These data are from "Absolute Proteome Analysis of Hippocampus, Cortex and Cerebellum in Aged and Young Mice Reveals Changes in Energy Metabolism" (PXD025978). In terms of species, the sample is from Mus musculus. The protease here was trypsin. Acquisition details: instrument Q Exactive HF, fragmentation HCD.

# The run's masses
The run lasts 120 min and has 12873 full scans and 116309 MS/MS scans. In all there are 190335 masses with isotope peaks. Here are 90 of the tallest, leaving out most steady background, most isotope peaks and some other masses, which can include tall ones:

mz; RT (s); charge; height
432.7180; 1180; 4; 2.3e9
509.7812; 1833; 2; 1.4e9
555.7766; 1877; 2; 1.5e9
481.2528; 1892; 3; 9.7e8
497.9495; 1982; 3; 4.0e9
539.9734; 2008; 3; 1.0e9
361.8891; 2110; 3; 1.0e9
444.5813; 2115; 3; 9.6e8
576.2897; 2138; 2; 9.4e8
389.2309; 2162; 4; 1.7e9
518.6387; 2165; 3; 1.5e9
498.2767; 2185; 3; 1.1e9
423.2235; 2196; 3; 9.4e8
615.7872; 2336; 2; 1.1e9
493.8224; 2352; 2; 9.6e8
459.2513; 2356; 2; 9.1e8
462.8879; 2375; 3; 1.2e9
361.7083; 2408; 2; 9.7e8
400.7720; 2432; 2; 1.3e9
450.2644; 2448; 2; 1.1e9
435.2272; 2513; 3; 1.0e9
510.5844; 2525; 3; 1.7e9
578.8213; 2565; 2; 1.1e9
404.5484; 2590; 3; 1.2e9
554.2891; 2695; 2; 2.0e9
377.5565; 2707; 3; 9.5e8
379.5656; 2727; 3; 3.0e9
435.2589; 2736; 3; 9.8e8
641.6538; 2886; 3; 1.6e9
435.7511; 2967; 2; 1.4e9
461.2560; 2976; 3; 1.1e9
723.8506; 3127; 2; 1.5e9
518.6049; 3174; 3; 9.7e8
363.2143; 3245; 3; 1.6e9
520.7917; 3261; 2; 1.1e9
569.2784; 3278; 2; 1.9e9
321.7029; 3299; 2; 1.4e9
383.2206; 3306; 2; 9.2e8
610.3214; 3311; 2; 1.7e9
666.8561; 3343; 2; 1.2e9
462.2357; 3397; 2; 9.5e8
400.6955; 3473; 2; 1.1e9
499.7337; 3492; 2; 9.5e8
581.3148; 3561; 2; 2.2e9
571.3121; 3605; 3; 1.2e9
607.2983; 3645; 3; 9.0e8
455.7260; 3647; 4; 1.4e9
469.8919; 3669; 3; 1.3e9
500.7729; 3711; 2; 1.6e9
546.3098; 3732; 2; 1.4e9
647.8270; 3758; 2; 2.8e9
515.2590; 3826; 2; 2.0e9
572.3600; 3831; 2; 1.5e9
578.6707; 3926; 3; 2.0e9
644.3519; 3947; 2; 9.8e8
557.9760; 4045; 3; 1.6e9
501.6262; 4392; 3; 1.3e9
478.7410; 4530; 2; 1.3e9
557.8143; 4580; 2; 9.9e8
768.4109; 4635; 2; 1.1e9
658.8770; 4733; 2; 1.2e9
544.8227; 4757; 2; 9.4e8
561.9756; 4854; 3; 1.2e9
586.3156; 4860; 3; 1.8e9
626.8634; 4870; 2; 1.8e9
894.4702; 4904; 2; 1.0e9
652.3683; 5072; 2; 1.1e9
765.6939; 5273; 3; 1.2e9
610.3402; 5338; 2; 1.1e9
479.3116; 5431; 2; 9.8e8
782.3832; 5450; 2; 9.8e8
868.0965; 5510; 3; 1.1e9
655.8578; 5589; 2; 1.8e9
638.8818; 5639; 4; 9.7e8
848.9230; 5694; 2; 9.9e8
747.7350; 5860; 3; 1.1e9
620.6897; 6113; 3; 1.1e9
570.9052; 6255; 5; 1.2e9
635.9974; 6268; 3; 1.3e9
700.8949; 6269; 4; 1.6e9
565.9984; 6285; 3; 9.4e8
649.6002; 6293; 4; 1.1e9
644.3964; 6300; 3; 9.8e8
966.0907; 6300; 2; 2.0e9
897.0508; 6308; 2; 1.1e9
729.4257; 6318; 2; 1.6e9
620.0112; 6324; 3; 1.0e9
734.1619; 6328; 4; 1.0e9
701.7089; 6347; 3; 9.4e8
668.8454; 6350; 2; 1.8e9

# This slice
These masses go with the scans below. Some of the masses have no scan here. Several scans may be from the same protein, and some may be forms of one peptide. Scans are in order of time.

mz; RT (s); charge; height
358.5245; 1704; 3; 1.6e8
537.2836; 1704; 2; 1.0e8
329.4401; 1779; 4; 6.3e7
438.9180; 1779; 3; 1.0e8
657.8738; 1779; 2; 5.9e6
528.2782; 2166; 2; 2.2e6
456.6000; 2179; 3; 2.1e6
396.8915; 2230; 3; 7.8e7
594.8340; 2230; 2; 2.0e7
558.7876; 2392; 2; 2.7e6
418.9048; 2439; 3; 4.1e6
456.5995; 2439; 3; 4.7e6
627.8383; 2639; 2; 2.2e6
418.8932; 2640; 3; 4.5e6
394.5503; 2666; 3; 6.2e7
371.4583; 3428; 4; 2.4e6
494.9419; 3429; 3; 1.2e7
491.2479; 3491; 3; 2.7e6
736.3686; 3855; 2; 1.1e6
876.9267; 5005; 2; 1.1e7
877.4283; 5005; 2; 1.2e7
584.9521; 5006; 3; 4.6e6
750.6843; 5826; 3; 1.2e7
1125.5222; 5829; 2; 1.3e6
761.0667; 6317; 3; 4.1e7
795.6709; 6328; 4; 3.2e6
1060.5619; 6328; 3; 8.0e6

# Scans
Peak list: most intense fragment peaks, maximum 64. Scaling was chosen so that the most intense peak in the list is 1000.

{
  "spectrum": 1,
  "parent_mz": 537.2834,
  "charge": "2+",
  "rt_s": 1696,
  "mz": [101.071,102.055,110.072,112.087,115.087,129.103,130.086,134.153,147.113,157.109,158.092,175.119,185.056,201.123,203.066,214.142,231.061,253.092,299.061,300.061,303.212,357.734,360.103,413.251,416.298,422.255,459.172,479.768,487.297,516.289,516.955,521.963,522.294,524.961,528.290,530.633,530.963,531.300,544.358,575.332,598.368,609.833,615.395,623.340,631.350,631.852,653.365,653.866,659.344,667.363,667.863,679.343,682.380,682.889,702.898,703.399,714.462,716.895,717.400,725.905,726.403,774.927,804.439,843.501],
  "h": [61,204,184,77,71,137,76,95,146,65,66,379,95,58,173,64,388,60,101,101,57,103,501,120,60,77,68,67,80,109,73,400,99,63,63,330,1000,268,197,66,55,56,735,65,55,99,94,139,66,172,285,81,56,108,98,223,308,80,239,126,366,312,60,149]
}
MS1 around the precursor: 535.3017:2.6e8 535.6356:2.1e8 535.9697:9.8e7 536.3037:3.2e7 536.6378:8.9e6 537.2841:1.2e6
Putative peptide: DDEVAQLRK
Posterior probability: 0.99
Close rivals: none found
From: L-lactate dehydrogenase B chain (Ldhb, P16125)
Fragment matches:
615.395 y5
360.103 b3
231.061 b2
714.462 y6
102.055 immonium E
544.358 y4
203.066 a2
843.501 y7
147.113 y1
129.103 y1-H2O
413.251 y7-H2O(2+)
357.734 y6(2+)
112.087 immonium R-NH3
422.255 y7(2+)
130.086 y1-NH3
459.172 b4
479.768 y8(2+)
101.071 immonium Q
416.298 y3
303.212 y2
598.368 y5-NH3

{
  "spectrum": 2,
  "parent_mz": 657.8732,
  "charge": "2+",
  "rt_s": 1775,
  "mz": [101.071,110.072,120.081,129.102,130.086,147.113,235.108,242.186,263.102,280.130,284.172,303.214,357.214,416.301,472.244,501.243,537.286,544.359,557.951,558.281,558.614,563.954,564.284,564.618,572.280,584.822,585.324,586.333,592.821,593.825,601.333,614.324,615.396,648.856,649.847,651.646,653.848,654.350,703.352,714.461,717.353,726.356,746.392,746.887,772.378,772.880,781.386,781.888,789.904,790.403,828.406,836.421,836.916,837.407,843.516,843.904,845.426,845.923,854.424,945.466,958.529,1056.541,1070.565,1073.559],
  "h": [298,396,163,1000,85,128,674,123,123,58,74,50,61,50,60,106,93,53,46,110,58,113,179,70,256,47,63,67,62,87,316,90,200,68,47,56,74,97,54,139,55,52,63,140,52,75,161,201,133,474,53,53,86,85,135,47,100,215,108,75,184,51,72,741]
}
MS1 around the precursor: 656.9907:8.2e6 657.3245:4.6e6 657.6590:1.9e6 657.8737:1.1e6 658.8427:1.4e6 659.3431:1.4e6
Relative to scan 1, the neutral mass is about 241.18 Da heavier. Recurring here: scan 1's y1, y2, y3, y4, y5, y6 and y7. Moved by the same mass: that scan's b2 to 472.244 (b4 here).
Putative peptide: LKDDEVAQLRK
Posterior probability: 0.99
Close rivals: none found
From: L-lactate dehydrogenase B chain (Ldhb, P16125)
Fragment matches:
129.102 y1-H2O
1073.559 y9
601.333 y10(2+)
101.071 immonium Q
615.396 y5
958.529 y8
714.461 y6
843.516 y7
147.113 y1
242.186 b2
537.286 y9(2+)
130.086 y1-NH3
585.324 b10(2+) isotope
592.821 y10-NH3(2+)
357.214 b3
472.244 b4
544.359 y4
1056.541 y9-NH3
303.214 y2
416.301 y3
584.822 b10(2+)

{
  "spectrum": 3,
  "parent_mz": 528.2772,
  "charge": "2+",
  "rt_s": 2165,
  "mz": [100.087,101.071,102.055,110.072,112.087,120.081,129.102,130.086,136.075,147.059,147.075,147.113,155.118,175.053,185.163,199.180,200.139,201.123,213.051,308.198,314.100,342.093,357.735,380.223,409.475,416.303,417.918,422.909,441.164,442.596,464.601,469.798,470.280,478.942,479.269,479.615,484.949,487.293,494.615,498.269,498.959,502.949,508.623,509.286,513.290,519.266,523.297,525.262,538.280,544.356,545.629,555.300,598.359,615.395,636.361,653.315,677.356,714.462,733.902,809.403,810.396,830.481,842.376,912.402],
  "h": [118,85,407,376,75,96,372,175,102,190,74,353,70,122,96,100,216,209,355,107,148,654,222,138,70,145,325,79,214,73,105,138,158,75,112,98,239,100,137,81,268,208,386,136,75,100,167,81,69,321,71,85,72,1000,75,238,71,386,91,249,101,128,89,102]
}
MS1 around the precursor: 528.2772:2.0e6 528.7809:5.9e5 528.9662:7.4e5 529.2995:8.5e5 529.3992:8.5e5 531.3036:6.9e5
Putative peptide: D(-18.01)DEVAQLRK
Posterior probability: 0.45
Close rivals: DD(-18.01)EVAQLRK (0.45)
The doubt is over which residue is modified.
From: L-lactate dehydrogenase B chain (Ldhb, P16125)
Fragment matches, assuming the first:
615.395 y5
342.093 b3
102.055 immonium E
714.462 y6
129.102 y1-H2O
213.051 b2
147.113 y1
544.356 y4
357.735 y6(2+)
441.164 b4
130.086 y1-NH3
314.100 a3
416.303 y3
308.198 y5(2+)
519.266 precursor-H2O(2+)
101.071 immonium Q
112.087 immonium R-NH3

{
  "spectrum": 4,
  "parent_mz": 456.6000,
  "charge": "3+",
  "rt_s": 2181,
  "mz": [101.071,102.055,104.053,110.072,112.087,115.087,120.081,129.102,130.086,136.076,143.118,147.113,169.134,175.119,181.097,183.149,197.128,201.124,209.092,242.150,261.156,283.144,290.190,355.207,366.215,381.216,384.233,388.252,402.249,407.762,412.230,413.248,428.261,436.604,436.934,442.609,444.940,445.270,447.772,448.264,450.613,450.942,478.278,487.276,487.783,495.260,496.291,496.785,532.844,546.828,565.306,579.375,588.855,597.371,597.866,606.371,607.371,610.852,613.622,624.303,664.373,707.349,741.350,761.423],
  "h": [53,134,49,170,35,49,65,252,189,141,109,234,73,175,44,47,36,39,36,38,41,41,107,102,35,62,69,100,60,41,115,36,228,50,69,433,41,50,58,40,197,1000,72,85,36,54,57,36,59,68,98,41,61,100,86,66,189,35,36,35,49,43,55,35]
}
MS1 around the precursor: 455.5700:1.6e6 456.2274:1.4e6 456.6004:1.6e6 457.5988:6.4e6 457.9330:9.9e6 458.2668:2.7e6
Putative peptide: LSRIHPVSTMVK
Posterior probability: 0.99
Close rivals: none found
From: L-lactate dehydrogenase B chain (Ldhb, P16125)
Fragment matches:
129.102 y1-H2O
147.113 y1
607.371 b5
130.086 y1-NH3
110.072 immonium H
565.306 y5
478.278 y4
381.216 y7(2+)
402.249 b7(2+)
496.291 b9(2+)
104.053 immonium M
664.373 y6
579.375 a5
201.124 b2
487.783 b9-NH3(2+)
761.423 y7
112.087 immonium R-NH3

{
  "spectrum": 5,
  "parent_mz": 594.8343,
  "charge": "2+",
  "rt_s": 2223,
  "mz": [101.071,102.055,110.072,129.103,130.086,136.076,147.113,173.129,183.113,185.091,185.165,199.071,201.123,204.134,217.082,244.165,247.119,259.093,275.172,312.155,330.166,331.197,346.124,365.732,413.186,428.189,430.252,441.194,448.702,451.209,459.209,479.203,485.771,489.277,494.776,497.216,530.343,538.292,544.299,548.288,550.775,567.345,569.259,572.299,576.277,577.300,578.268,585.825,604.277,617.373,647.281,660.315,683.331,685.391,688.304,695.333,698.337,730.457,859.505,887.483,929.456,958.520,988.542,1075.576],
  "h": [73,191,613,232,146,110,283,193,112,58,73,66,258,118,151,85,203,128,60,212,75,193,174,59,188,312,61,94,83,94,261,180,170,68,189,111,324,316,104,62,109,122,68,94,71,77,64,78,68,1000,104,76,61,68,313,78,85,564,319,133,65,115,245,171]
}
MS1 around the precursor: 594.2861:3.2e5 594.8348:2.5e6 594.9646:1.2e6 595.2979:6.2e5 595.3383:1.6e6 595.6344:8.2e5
Putative peptide: LSEELSGGRLK
Posterior probability: 0.99
Close rivals: none found
From: Actin-related protein 3 (Actr3, Q99JY9)
Fragment matches:
617.373 y6
730.457 y7
530.343 y5
859.505 y8
538.292 y10(2+)
147.113 y1
459.209 b4
201.123 b2
988.542 y9
129.103 y1-H2O
312.155 b3-H2O
173.129 a2
102.055 immonium E
494.776 y9(2+)
346.124 internal-SEE
1075.576 y10
485.771 y9-H2O(2+)
217.082 internal-SE
130.086 y1-NH3
259.093 internal-EE
183.113 b2-H2O
544.299 a5
441.194 b4-H2O
572.299 b5
698.337 b7-H2O
585.825 precursor-H2O(2+)
330.166 b3
199.071 internal-SE-H2O
430.252 y8(2+)
365.732 y7(2+)

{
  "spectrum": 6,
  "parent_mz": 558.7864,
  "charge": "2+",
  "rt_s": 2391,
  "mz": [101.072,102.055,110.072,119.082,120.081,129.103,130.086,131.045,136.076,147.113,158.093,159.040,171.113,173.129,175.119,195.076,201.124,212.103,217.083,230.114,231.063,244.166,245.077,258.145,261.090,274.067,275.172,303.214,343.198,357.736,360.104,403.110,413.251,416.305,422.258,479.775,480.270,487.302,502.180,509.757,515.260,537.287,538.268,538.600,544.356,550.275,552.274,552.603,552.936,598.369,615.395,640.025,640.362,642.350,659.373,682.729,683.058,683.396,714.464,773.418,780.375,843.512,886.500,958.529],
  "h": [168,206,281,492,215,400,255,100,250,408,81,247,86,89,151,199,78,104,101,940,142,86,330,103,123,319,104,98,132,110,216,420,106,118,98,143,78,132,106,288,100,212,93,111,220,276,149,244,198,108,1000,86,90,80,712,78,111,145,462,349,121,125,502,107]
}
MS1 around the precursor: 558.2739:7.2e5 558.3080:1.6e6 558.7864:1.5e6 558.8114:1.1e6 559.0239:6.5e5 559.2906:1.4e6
Relative to scan 1, the neutral mass is about 43.01 Da heavier. The peaks in common include that scan's y2, y4, y5, y6, y6(2+), y7, y7(2+) and y8(2+). Shifted by that mass: scan 1's b2 to 274.067, b3 to 403.110, b4 to 502.180.
Putative peptide: (+43.01)-DDEVAQLRK
Posterior probability: 0.90
Close rivals: none found
From: L-lactate dehydrogenase B chain (Ldhb, P16125)
Fragment matches:
615.395 y5
714.464 y6
403.110 b3
147.113 y1
129.103 y1-H2O
274.067 b2
550.275 precursor-NH3(2+)
130.086 y1-NH3
159.040 b1
544.356 y4
102.055 immonium E
101.072 immonium Q
479.775 y8(2+)
843.512 y7
357.736 y6(2+)
598.369 y5-NH3
958.529 y8
502.180 b4
413.251 y7-H2O(2+)
131.045 a1
303.214 y2
422.258 y7(2+)

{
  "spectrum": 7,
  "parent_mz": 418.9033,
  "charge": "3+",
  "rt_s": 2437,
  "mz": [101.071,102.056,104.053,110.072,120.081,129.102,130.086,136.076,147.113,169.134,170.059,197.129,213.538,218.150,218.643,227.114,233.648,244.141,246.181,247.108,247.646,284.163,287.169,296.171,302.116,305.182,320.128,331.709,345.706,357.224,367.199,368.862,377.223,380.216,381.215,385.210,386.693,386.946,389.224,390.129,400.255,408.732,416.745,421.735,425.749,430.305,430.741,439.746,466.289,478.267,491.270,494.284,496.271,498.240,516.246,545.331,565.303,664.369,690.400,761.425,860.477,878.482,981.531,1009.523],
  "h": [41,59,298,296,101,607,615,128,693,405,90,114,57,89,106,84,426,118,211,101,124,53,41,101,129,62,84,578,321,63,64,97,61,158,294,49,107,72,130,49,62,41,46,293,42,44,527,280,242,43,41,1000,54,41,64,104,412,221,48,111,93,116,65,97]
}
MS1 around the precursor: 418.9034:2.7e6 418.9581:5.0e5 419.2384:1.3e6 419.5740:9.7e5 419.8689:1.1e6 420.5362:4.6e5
Relative to scan 4, this peptide measures about 113.09 Da lighter. Shared peaks include scan 4's y1, y4, y5, y6, y7 and y7(2+). Moved by the same mass, divided by the ion's charge: that scan's b5 to 494.284 (b4 here), b7(2+) to 345.706 (b6(2+) here), b9(2+) to 439.746 (b8(2+) here).
Putative peptide: SRIHPVSTMVK
Posterior probability: 0.99
Close rivals: none found
From: L-lactate dehydrogenase B chain (Ldhb, P16125)
Fragment matches:
494.284 b4
147.113 y1
130.086 y1-NH3
129.102 y1-H2O
430.741 b8-H2O(2+)
565.303 y5
169.134 internal-PV-CO
345.706 b6(2+)
104.053 immonium M
110.072 immonium H
381.215 y7(2+)
439.746 b8(2+)
466.289 a4
664.369 y6
246.181 y2
380.216 b7-H2O(2+)
389.224 b7(2+)
302.116 internal-STM-H2O
247.646 b4(2+)
244.141 b2
878.482 b8
197.129 internal-PV
761.425 y7
296.171 b5(2+)
1009.523 b9
860.477 b8-H2O
227.114 b2-NH3
320.128 internal-STM
981.531 a9
516.246 internal-PVSTM
357.224 b3
377.223 y3
284.163 internal-PVS
385.210 internal-PVST
690.400 b6
478.267 y4
287.169 b5-H2O(2+)

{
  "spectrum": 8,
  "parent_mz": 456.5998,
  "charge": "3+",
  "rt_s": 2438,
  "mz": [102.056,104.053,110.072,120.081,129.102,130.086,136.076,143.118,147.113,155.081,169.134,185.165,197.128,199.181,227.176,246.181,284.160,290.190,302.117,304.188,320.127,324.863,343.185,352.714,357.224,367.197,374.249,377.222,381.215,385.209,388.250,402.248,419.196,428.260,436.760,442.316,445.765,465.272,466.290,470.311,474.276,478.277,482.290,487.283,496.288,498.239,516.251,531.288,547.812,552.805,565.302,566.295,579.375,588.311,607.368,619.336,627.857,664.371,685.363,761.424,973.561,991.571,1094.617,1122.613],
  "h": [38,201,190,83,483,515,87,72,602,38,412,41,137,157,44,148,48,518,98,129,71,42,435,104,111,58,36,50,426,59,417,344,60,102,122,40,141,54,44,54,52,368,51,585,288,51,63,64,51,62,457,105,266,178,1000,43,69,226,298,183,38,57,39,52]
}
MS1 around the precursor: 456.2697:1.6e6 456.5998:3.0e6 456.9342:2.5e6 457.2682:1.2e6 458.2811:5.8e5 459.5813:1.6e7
The same precursor as scan 4, but 4 min later. Shared peaks include scan 4's b5, b7(2+), b9(2+), y1, y5, y6, y7 and y7(2+).
Putative peptide: LSRIHPVSTMVK
Posterior probability: 0.99
Close rivals: none found
From: L-lactate dehydrogenase B chain (Ldhb, P16125)
Fragment matches:
607.368 b5
147.113 y1
487.283 b9-H2O(2+)
130.086 y1-NH3
129.102 y1-H2O
565.302 y5
381.215 y7(2+)
169.134 internal-PV-CO
402.248 b7(2+)
496.288 b9(2+)
579.375 a5
664.371 y6
104.053 immonium M
110.072 immonium H
761.424 y7
246.181 y2
445.765 b8(2+)
197.128 internal-PV
304.188 b5(2+)
436.760 b8-H2O(2+)
357.224 b3
352.714 b6(2+)
302.117 internal-STM-H2O
320.127 internal-STM
627.857 y11(2+)
516.251 internal-PVSTM
552.805 b10-H2O(2+)
419.196 internal-VSTM
385.209 internal-PVST
991.571 b9
470.311 b4
1122.613 b10
377.222 y3
284.160 internal-PVS
619.336 y11-NH3(2+)
442.316 a4
1094.617 a10
973.561 b9-H2O

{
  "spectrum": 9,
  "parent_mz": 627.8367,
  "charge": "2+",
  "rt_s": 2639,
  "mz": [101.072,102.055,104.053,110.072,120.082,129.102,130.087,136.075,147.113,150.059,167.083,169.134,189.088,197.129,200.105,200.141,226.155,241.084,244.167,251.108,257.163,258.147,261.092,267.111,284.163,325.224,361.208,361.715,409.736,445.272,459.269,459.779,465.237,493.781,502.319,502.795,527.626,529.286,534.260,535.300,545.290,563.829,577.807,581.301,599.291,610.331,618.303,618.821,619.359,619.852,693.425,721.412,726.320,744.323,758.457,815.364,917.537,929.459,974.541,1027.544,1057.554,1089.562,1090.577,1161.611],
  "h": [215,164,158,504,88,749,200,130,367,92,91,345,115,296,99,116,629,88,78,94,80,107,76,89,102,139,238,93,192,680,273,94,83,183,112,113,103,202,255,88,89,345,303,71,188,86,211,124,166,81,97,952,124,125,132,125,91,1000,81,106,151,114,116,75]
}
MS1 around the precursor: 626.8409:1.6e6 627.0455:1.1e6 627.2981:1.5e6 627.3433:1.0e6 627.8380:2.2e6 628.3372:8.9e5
Putative peptide: NLSRIHPVSTM
Posterior probability: 0.99
Close rivals: none found
From: L-lactate dehydrogenase B chain (Ldhb, P16125)
Fragment matches:
721.412 b6
110.072 immonium H
459.269 b8(2+)
534.260 y5
361.208 b6(2+)
409.736 b7(2+)
493.781 b9-H2O(2+)
104.053 immonium M
200.141 a2
502.795 b9(2+)
1027.544 y9
284.163 b5-NH3(2+)
251.108 y2
150.059 y1
917.537 b8

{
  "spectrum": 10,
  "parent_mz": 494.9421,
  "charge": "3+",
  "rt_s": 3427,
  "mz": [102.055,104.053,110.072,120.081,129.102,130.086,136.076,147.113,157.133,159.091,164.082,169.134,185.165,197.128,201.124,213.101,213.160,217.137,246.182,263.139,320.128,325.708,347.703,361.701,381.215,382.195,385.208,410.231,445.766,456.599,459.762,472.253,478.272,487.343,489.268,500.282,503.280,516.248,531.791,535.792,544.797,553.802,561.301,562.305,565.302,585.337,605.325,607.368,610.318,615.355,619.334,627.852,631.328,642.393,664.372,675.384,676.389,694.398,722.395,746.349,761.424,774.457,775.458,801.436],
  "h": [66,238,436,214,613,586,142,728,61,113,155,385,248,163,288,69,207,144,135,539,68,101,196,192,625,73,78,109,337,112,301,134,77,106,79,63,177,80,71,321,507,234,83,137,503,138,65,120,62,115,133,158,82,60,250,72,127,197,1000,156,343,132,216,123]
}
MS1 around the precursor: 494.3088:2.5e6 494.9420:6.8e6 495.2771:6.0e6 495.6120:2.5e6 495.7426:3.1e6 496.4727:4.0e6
Relative to scan 4, this peptide measures about 115.03 Da heavier. Shared peaks include scan 4's y1, y4, y5, y6, y7 and y7(2+). Moved by the same mass, divided by the ion's charge: scan 4's b5 to 722.395 (b6 here), b7(2+) to 459.762 (b8(2+) here), b9(2+) to 553.802 (b10(2+) here).
Putative peptide: N(+0.98)LSRIHPVSTMVK
Posterior probability: 0.98
Close rivals: none found
From: L-lactate dehydrogenase B chain (Ldhb, P16125)
Fragment matches:
722.395 b6
147.113 y1
381.215 y7(2+)
129.102 y1-H2O
130.086 y1-NH3
544.797 b10-H2O(2+)
565.302 y5
110.072 immonium H
169.134 internal-PV-CO
761.424 y7
459.762 b8(2+)
201.124 a2
664.372 y6
104.053 immonium M
553.802 b10(2+)
694.398 a6
361.701 b6(2+)
503.280 b9(2+)
197.128 internal-PV
627.852 y11(2+)
585.337 b5
246.182 y2
472.253 b4
801.436 b7-H2O
456.599 y12(3+)
410.231 b7(2+)
516.248 internal-PVSTM
489.268 precursor-NH3(3+)
385.208 internal-PVST
478.272 y4
320.128 internal-STM
610.318 b11-H2O(2+)

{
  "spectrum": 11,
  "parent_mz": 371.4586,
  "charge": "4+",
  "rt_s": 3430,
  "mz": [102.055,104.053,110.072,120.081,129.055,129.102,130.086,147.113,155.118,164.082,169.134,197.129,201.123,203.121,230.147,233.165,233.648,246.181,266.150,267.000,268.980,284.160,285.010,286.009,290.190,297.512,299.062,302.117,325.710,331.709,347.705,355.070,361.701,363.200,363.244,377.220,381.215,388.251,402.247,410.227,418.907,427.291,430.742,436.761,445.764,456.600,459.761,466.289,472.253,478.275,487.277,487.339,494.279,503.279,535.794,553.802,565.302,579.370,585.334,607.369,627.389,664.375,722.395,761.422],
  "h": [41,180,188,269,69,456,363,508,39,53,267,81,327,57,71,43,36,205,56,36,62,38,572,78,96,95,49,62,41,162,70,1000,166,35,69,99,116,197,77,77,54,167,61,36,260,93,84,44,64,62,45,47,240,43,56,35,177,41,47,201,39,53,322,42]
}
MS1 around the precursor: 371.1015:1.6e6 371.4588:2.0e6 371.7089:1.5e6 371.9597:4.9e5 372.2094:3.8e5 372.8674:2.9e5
Same neutral mass as scan 10, in a different charge state and at about the same time. Shared peaks include scan 10's b10(2+), y1, y2, y5, y6, y7, y7(2+) and y12(3+).
Putative peptide: N(+0.98)LSRIHPVSTMVK
Posterior probability: 0.95
Close rivals: none found
From: L-lactate dehydrogenase B chain (Ldhb, P16125)
Fragment matches:
147.113 y1
129.102 y1-H2O
130.086 y1-NH3
201.123 a2
722.395 b6
169.134 internal-PV-CO
246.181 y2
110.072 immonium H
104.053 immonium M
565.302 y5
361.701 b6(2+)
381.215 y7(2+)
377.220 y3
456.600 y12(3+)
459.761 b8(2+)
197.129 internal-PV
410.227 b7(2+)
472.253 b4
266.150 internal-PVS-H2O
418.907 y11(3+)
664.375 y6
585.334 b5
503.279 b9(2+)
761.422 y7
284.160 internal-PVS
553.802 b10(2+)

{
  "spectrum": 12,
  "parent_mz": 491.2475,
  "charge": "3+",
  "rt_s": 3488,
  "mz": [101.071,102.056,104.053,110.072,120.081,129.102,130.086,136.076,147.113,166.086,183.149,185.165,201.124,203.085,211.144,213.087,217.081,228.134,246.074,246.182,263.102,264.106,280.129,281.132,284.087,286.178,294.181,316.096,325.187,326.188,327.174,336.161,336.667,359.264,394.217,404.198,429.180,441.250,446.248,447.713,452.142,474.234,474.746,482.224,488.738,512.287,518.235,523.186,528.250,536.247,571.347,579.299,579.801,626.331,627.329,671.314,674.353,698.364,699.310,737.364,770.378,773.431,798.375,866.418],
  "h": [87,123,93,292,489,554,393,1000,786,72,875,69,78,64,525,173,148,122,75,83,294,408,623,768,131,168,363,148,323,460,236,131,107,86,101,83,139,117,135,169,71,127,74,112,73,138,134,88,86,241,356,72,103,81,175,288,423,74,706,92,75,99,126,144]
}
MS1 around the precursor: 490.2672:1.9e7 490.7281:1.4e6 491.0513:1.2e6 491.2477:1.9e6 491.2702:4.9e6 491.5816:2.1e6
Putative peptide: ERYSYVCPDLVK
Posterior probability: 0.99
Close rivals: none found
From: Actin-related protein 3 (Actr3, Q99JY9)
Fragment matches:
136.076 immonium Y
147.113 y1
699.310 b5
129.102 y1-H2O
674.353 y6
130.086 y1-NH3
571.347 y5
671.314 a5
536.247 b4
286.178 y5(2+)
316.096 internal-CPD
429.180 internal-CPDL
518.235 b4-H2O
798.375 b6
102.056 a1
773.431 y7
359.264 y3
246.182 y2

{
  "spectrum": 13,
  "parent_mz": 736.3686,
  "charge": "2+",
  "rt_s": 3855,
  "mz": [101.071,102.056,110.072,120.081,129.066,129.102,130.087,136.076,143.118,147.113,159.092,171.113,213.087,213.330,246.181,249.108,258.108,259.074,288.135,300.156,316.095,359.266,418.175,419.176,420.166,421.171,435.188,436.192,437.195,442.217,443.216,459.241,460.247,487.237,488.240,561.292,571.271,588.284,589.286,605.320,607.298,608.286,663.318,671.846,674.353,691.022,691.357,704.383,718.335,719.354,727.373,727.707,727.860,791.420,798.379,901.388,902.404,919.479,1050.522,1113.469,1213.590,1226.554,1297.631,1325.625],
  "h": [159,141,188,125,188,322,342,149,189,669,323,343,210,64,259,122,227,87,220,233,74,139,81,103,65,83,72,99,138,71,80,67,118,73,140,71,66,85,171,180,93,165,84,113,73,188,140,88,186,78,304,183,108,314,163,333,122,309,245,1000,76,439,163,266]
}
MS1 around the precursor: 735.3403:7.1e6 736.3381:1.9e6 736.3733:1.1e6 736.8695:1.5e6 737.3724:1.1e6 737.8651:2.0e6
The same neutral mass as scan 12, at another charge, but 6 min later. Recurring here: scan 12's b6, y1, y2, y3 and y6.
Putative peptide: ERYSYVCPDLVK
Posterior probability: 0.99
Close rivals: none found
From: Actin-related protein 3 (Actr3, Q99JY9)
Fragment matches:
1113.469 b9
147.113 y1
1226.554 b10
130.087 y1-NH3
901.388 b7
129.102 y1-H2O
1325.625 b11
246.181 y2
1297.631 a11
798.379 b6
136.076 immonium Y
102.056 a1
359.266 y3
671.846 y11(2+)
727.860 precursor-NH3(2+)
663.318 b11(2+)
316.095 internal-CPD
674.353 y6

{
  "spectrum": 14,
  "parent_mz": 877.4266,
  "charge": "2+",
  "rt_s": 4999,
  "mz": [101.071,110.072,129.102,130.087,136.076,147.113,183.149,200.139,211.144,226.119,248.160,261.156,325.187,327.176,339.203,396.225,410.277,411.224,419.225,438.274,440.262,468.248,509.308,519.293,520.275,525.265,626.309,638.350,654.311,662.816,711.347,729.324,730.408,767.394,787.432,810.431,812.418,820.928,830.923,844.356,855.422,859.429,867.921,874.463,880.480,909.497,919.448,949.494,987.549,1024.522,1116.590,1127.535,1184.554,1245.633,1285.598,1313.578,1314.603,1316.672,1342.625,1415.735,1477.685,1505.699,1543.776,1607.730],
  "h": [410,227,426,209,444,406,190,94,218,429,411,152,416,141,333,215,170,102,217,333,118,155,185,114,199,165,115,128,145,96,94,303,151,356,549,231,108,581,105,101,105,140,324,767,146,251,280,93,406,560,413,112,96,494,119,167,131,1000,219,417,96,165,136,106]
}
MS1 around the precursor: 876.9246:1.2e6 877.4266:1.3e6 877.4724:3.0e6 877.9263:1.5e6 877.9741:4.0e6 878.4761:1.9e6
Putative peptide: (+43.01)-AGRLPACVVDCGTGYTK
Posterior probability: 0.80
Close rivals: none found
From: Actin-related protein 3 (Actr3, Q99JY9), if the peptide is right
Fragment matches:
136.076 immonium Y
129.102 y1-H2O
248.160 y2
147.113 y1
729.324 y7
130.087 y1-NH3
1313.578 y13
468.248 y4
626.309 y6
1607.730 b16
411.224 y3
844.356 y8

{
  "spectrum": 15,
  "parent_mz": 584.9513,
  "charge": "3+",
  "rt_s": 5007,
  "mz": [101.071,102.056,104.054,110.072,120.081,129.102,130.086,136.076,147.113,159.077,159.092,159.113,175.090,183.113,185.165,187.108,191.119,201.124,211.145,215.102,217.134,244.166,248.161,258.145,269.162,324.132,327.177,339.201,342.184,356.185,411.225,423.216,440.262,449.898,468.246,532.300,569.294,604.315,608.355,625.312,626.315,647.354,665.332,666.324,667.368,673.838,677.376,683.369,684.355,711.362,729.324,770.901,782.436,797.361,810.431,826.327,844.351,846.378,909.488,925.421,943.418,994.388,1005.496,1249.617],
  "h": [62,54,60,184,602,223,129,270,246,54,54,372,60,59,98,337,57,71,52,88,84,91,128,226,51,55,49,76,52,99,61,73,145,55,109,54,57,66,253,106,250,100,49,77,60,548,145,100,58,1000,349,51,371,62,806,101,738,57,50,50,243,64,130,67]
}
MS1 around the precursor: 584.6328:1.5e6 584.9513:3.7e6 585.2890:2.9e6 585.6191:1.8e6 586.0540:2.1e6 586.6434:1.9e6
Putative peptide: (+42.01)-AGRLPACVVDCGTGYTK
Posterior probability: 0.99
Close rivals: none found
From: Actin-related protein 3 (Actr3, Q99JY9)
Fragment matches:
711.362 b7
810.431 b8
844.351 y8
782.436 a8
729.324 y7
187.108 internal-VD-CO
136.076 immonium Y
608.355 b6
626.315 y6
147.113 y1
943.418 y9
129.102 y1-H2O
440.262 b4
130.086 y1-NH3
248.161 y2
468.246 y4
683.369 a7
356.185 b7(2+)
215.102 internal-VD
411.225 y3
569.294 y5
159.077 internal-GT
211.145 internal-LP
269.162 b5(2+)
327.177 b3

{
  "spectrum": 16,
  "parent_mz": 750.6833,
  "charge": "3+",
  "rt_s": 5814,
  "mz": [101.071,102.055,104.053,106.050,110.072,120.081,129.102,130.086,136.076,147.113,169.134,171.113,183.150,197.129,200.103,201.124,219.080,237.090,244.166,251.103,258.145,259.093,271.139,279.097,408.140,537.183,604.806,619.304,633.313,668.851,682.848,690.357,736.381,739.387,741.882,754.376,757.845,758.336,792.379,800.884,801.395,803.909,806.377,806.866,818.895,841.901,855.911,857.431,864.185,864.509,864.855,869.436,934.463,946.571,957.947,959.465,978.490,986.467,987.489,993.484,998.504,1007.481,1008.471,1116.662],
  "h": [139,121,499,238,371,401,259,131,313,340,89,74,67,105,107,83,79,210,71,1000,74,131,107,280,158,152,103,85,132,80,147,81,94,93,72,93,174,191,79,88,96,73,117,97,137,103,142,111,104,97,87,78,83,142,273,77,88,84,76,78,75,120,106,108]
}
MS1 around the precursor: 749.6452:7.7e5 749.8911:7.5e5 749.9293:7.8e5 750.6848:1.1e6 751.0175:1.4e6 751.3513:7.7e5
Putative peptide: DYEEIGPSICRHNPVFGVMS
Posterior probability: 0.99
Close rivals: none found
From: Actin-related protein 3 (Actr3, Q99JY9)
Fragment matches:
251.103 a2
104.053 immonium M
120.081 immonium F
110.072 immonium H
136.076 immonium Y
279.097 b2
957.947 b17(2+)
106.050 y1
237.090 y2
757.845 b13(2+)
408.140 b3
537.183 b4
855.911 b15(2+)
259.093 internal-EE
102.055 immonium E
1007.481 b18(2+)
806.377 b14(2+)
857.431 y16(2+)
197.129 internal-PV
736.381 y7
169.134 internal-PV-CO
800.884 y15(2+)
986.467 y18(2+)
201.124 internal-SI
219.080 y2-H2O
792.379 y15-NH3(2+)
987.489 y9
171.113 internal-IG

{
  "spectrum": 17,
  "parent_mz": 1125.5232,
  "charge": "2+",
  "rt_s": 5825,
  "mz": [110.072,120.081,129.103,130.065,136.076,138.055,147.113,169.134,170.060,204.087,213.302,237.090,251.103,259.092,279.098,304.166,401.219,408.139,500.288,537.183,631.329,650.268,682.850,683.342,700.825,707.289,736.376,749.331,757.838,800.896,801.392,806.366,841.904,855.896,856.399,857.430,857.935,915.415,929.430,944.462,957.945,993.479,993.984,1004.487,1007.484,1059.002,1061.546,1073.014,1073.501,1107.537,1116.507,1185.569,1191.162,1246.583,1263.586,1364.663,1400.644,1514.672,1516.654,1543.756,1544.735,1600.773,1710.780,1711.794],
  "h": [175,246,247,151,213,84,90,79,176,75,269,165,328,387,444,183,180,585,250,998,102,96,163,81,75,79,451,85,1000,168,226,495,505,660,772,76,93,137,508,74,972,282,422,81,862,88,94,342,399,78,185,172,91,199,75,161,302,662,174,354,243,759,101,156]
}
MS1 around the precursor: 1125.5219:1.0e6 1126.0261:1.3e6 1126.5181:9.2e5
The same neutral mass as scan 16, in a different charge state and at about the same time. The peaks in common include that scan's b14(2+), b15(2+), b17(2+), b18(2+), y2, y7, y15(2+) and y16(2+).
Putative peptide: DYEEIGPSICRHNPVFGVMS
Posterior probability: 0.99
Close rivals: none found
From: Actin-related protein 3 (Actr3, Q99JY9)
Fragment matches:
757.838 b13(2+)
537.183 b4
957.945 b17(2+)
1007.484 b18(2+)
856.399 b15(2+) isotope
1600.773 y15
1514.672 b13
855.896 b15(2+)
408.139 b3
929.430 b16(2+)
806.366 b14(2+)
736.376 y7
279.098 b2
259.092 internal-EE
1543.756 y14
1073.014 b19(2+)
251.103 a2
1400.644 b12
500.288 internal-PVFGV
120.081 immonium F
801.392 y15(2+) isotope
136.076 immonium Y
1246.583 y11
1116.507 precursor-H2O(2+)
304.166 internal-VFG
401.219 internal-PVFG
110.072 immonium H
800.896 y15(2+)
237.090 y2
1711.794 b15 isotope
631.329 internal-PVFGVM
1710.780 b15
650.268 b5
857.935 y16(2+) isotope
1059.002 y19-H2O(2+)
749.331 b13-NH3(2+)
707.289 b6
857.430 y16(2+)
700.825 b12(2+)
1263.586 b11

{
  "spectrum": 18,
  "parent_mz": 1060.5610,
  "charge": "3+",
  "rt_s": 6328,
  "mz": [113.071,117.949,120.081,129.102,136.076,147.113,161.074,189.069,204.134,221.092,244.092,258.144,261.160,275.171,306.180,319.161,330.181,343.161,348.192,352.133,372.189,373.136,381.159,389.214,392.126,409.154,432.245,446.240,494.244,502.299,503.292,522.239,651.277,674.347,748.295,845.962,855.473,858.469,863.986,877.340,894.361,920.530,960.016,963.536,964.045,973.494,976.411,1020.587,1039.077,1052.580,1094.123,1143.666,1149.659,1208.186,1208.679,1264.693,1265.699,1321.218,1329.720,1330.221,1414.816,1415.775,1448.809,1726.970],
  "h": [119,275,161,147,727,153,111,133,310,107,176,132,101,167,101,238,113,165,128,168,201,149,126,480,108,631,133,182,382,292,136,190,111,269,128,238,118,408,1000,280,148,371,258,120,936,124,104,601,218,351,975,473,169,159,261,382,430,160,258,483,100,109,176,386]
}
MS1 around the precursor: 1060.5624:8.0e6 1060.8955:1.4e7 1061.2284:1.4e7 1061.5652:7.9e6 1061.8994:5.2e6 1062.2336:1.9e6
Putative peptide: GMYGIENEVFLSLPCILNARGLTSVINQK
Posterior probability: 0.99
Close rivals: none found
From: L-lactate dehydrogenase B chain (Ldhb, P16125)
Fragment matches:
863.986 y16(2+)
1094.123 y20(2+)
964.045 y18(2+)
136.076 immonium Y
409.154 b4
1020.587 y19(2+)
1330.221 y24(2+) isotope
389.214 y3
1143.666 y21(2+)
1726.970 y16
494.244 a5
920.530 y17(2+)
502.299 y4
877.340 b8-NH3
1208.679 y22(2+) isotope
1329.720 y24(2+)
372.189 y3-NH3
522.239 b5
244.092 internal-EN
352.133 b3
275.171 y2
343.161 internal-NEV
120.081 immonium F
1321.218 y24-NH3(2+)
1208.186 y22(2+)
147.113 y1
373.136 internal-ENE
894.361 b8
129.102 y1-H2O
189.069 b2
258.144 y2-NH3
748.295 b7-NH3
348.192 internal-FLS
381.159 a4
855.473 y16-NH3(2+)
330.181 internal-FLS-H2O
161.074 a2
651.277 b6
221.092 internal-YG
976.411 b9-NH3
261.160 internal-FL

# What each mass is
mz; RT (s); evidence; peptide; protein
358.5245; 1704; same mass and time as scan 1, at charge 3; DDEVAQLRK; Ldhb
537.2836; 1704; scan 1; DDEVAQLRK; Ldhb
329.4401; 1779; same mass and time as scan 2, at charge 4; LKDDEVAQLRK; Ldhb
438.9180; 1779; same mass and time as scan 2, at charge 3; LKDDEVAQLRK; Ldhb
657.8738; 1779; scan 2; LKDDEVAQLRK; Ldhb
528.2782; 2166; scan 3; D(-18.01)DEVAQLRK (site uncertain); Ldhb
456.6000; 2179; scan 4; LSRIHPVSTMVK; Ldhb
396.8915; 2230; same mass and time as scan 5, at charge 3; LSEELSGGRLK; Actr3
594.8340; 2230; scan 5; LSEELSGGRLK; Actr3
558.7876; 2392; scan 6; (+43.01)-DDEVAQLRK; Ldhb
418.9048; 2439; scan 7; SRIHPVSTMVK; Ldhb
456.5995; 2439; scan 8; LSRIHPVSTMVK; Ldhb
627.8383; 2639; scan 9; NLSRIHPVSTM; Ldhb
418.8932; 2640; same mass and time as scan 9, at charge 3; NLSRIHPVSTM; Ldhb
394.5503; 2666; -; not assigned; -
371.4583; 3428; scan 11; N(+0.98)LSRIHPVSTMVK; Ldhb
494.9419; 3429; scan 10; N(+0.98)LSRIHPVSTMVK; Ldhb
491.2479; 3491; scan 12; ERYSYVCPDLVK; Actr3
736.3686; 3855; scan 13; ERYSYVCPDLVK; Actr3
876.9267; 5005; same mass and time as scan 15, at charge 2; (+42.01)-AGRLPACVVDCGTGYTK; Actr3
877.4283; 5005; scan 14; (+43.01)-AGRLPACVVDCGTGYTK (uncertain); Actr3, if the peptide is right
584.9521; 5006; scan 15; (+42.01)-AGRLPACVVDCGTGYTK; Actr3
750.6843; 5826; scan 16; DYEEIGPSICRHNPVFGVMS; Actr3
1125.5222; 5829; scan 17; DYEEIGPSICRHNPVFGVMS; Actr3
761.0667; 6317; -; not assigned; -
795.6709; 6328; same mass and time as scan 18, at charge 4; GMYGIENEVFLSLPCILNARGLTSVINQK; Ldhb
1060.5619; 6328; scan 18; GMYGIENEVFLSLPCILNARGLTSVINQK; Ldhb

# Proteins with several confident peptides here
- Scans 1, 2, 3, 4, 6, 7, 8, 9, 10, 11 and 18: 7 peptides of L-lactate dehydrogenase B chain (Ldhb, P16125). These scans cover residues 267-319 of its 334 residues.
- Scans 5, 12, 13, 15, 16 and 17: 4 peptides of Actin-related protein 3 (Actr3, Q99JY9). These scans cover residues 2-18, 229-240, 349-359 and 399-418 of its 418 residues. Scan 14 may belong here too.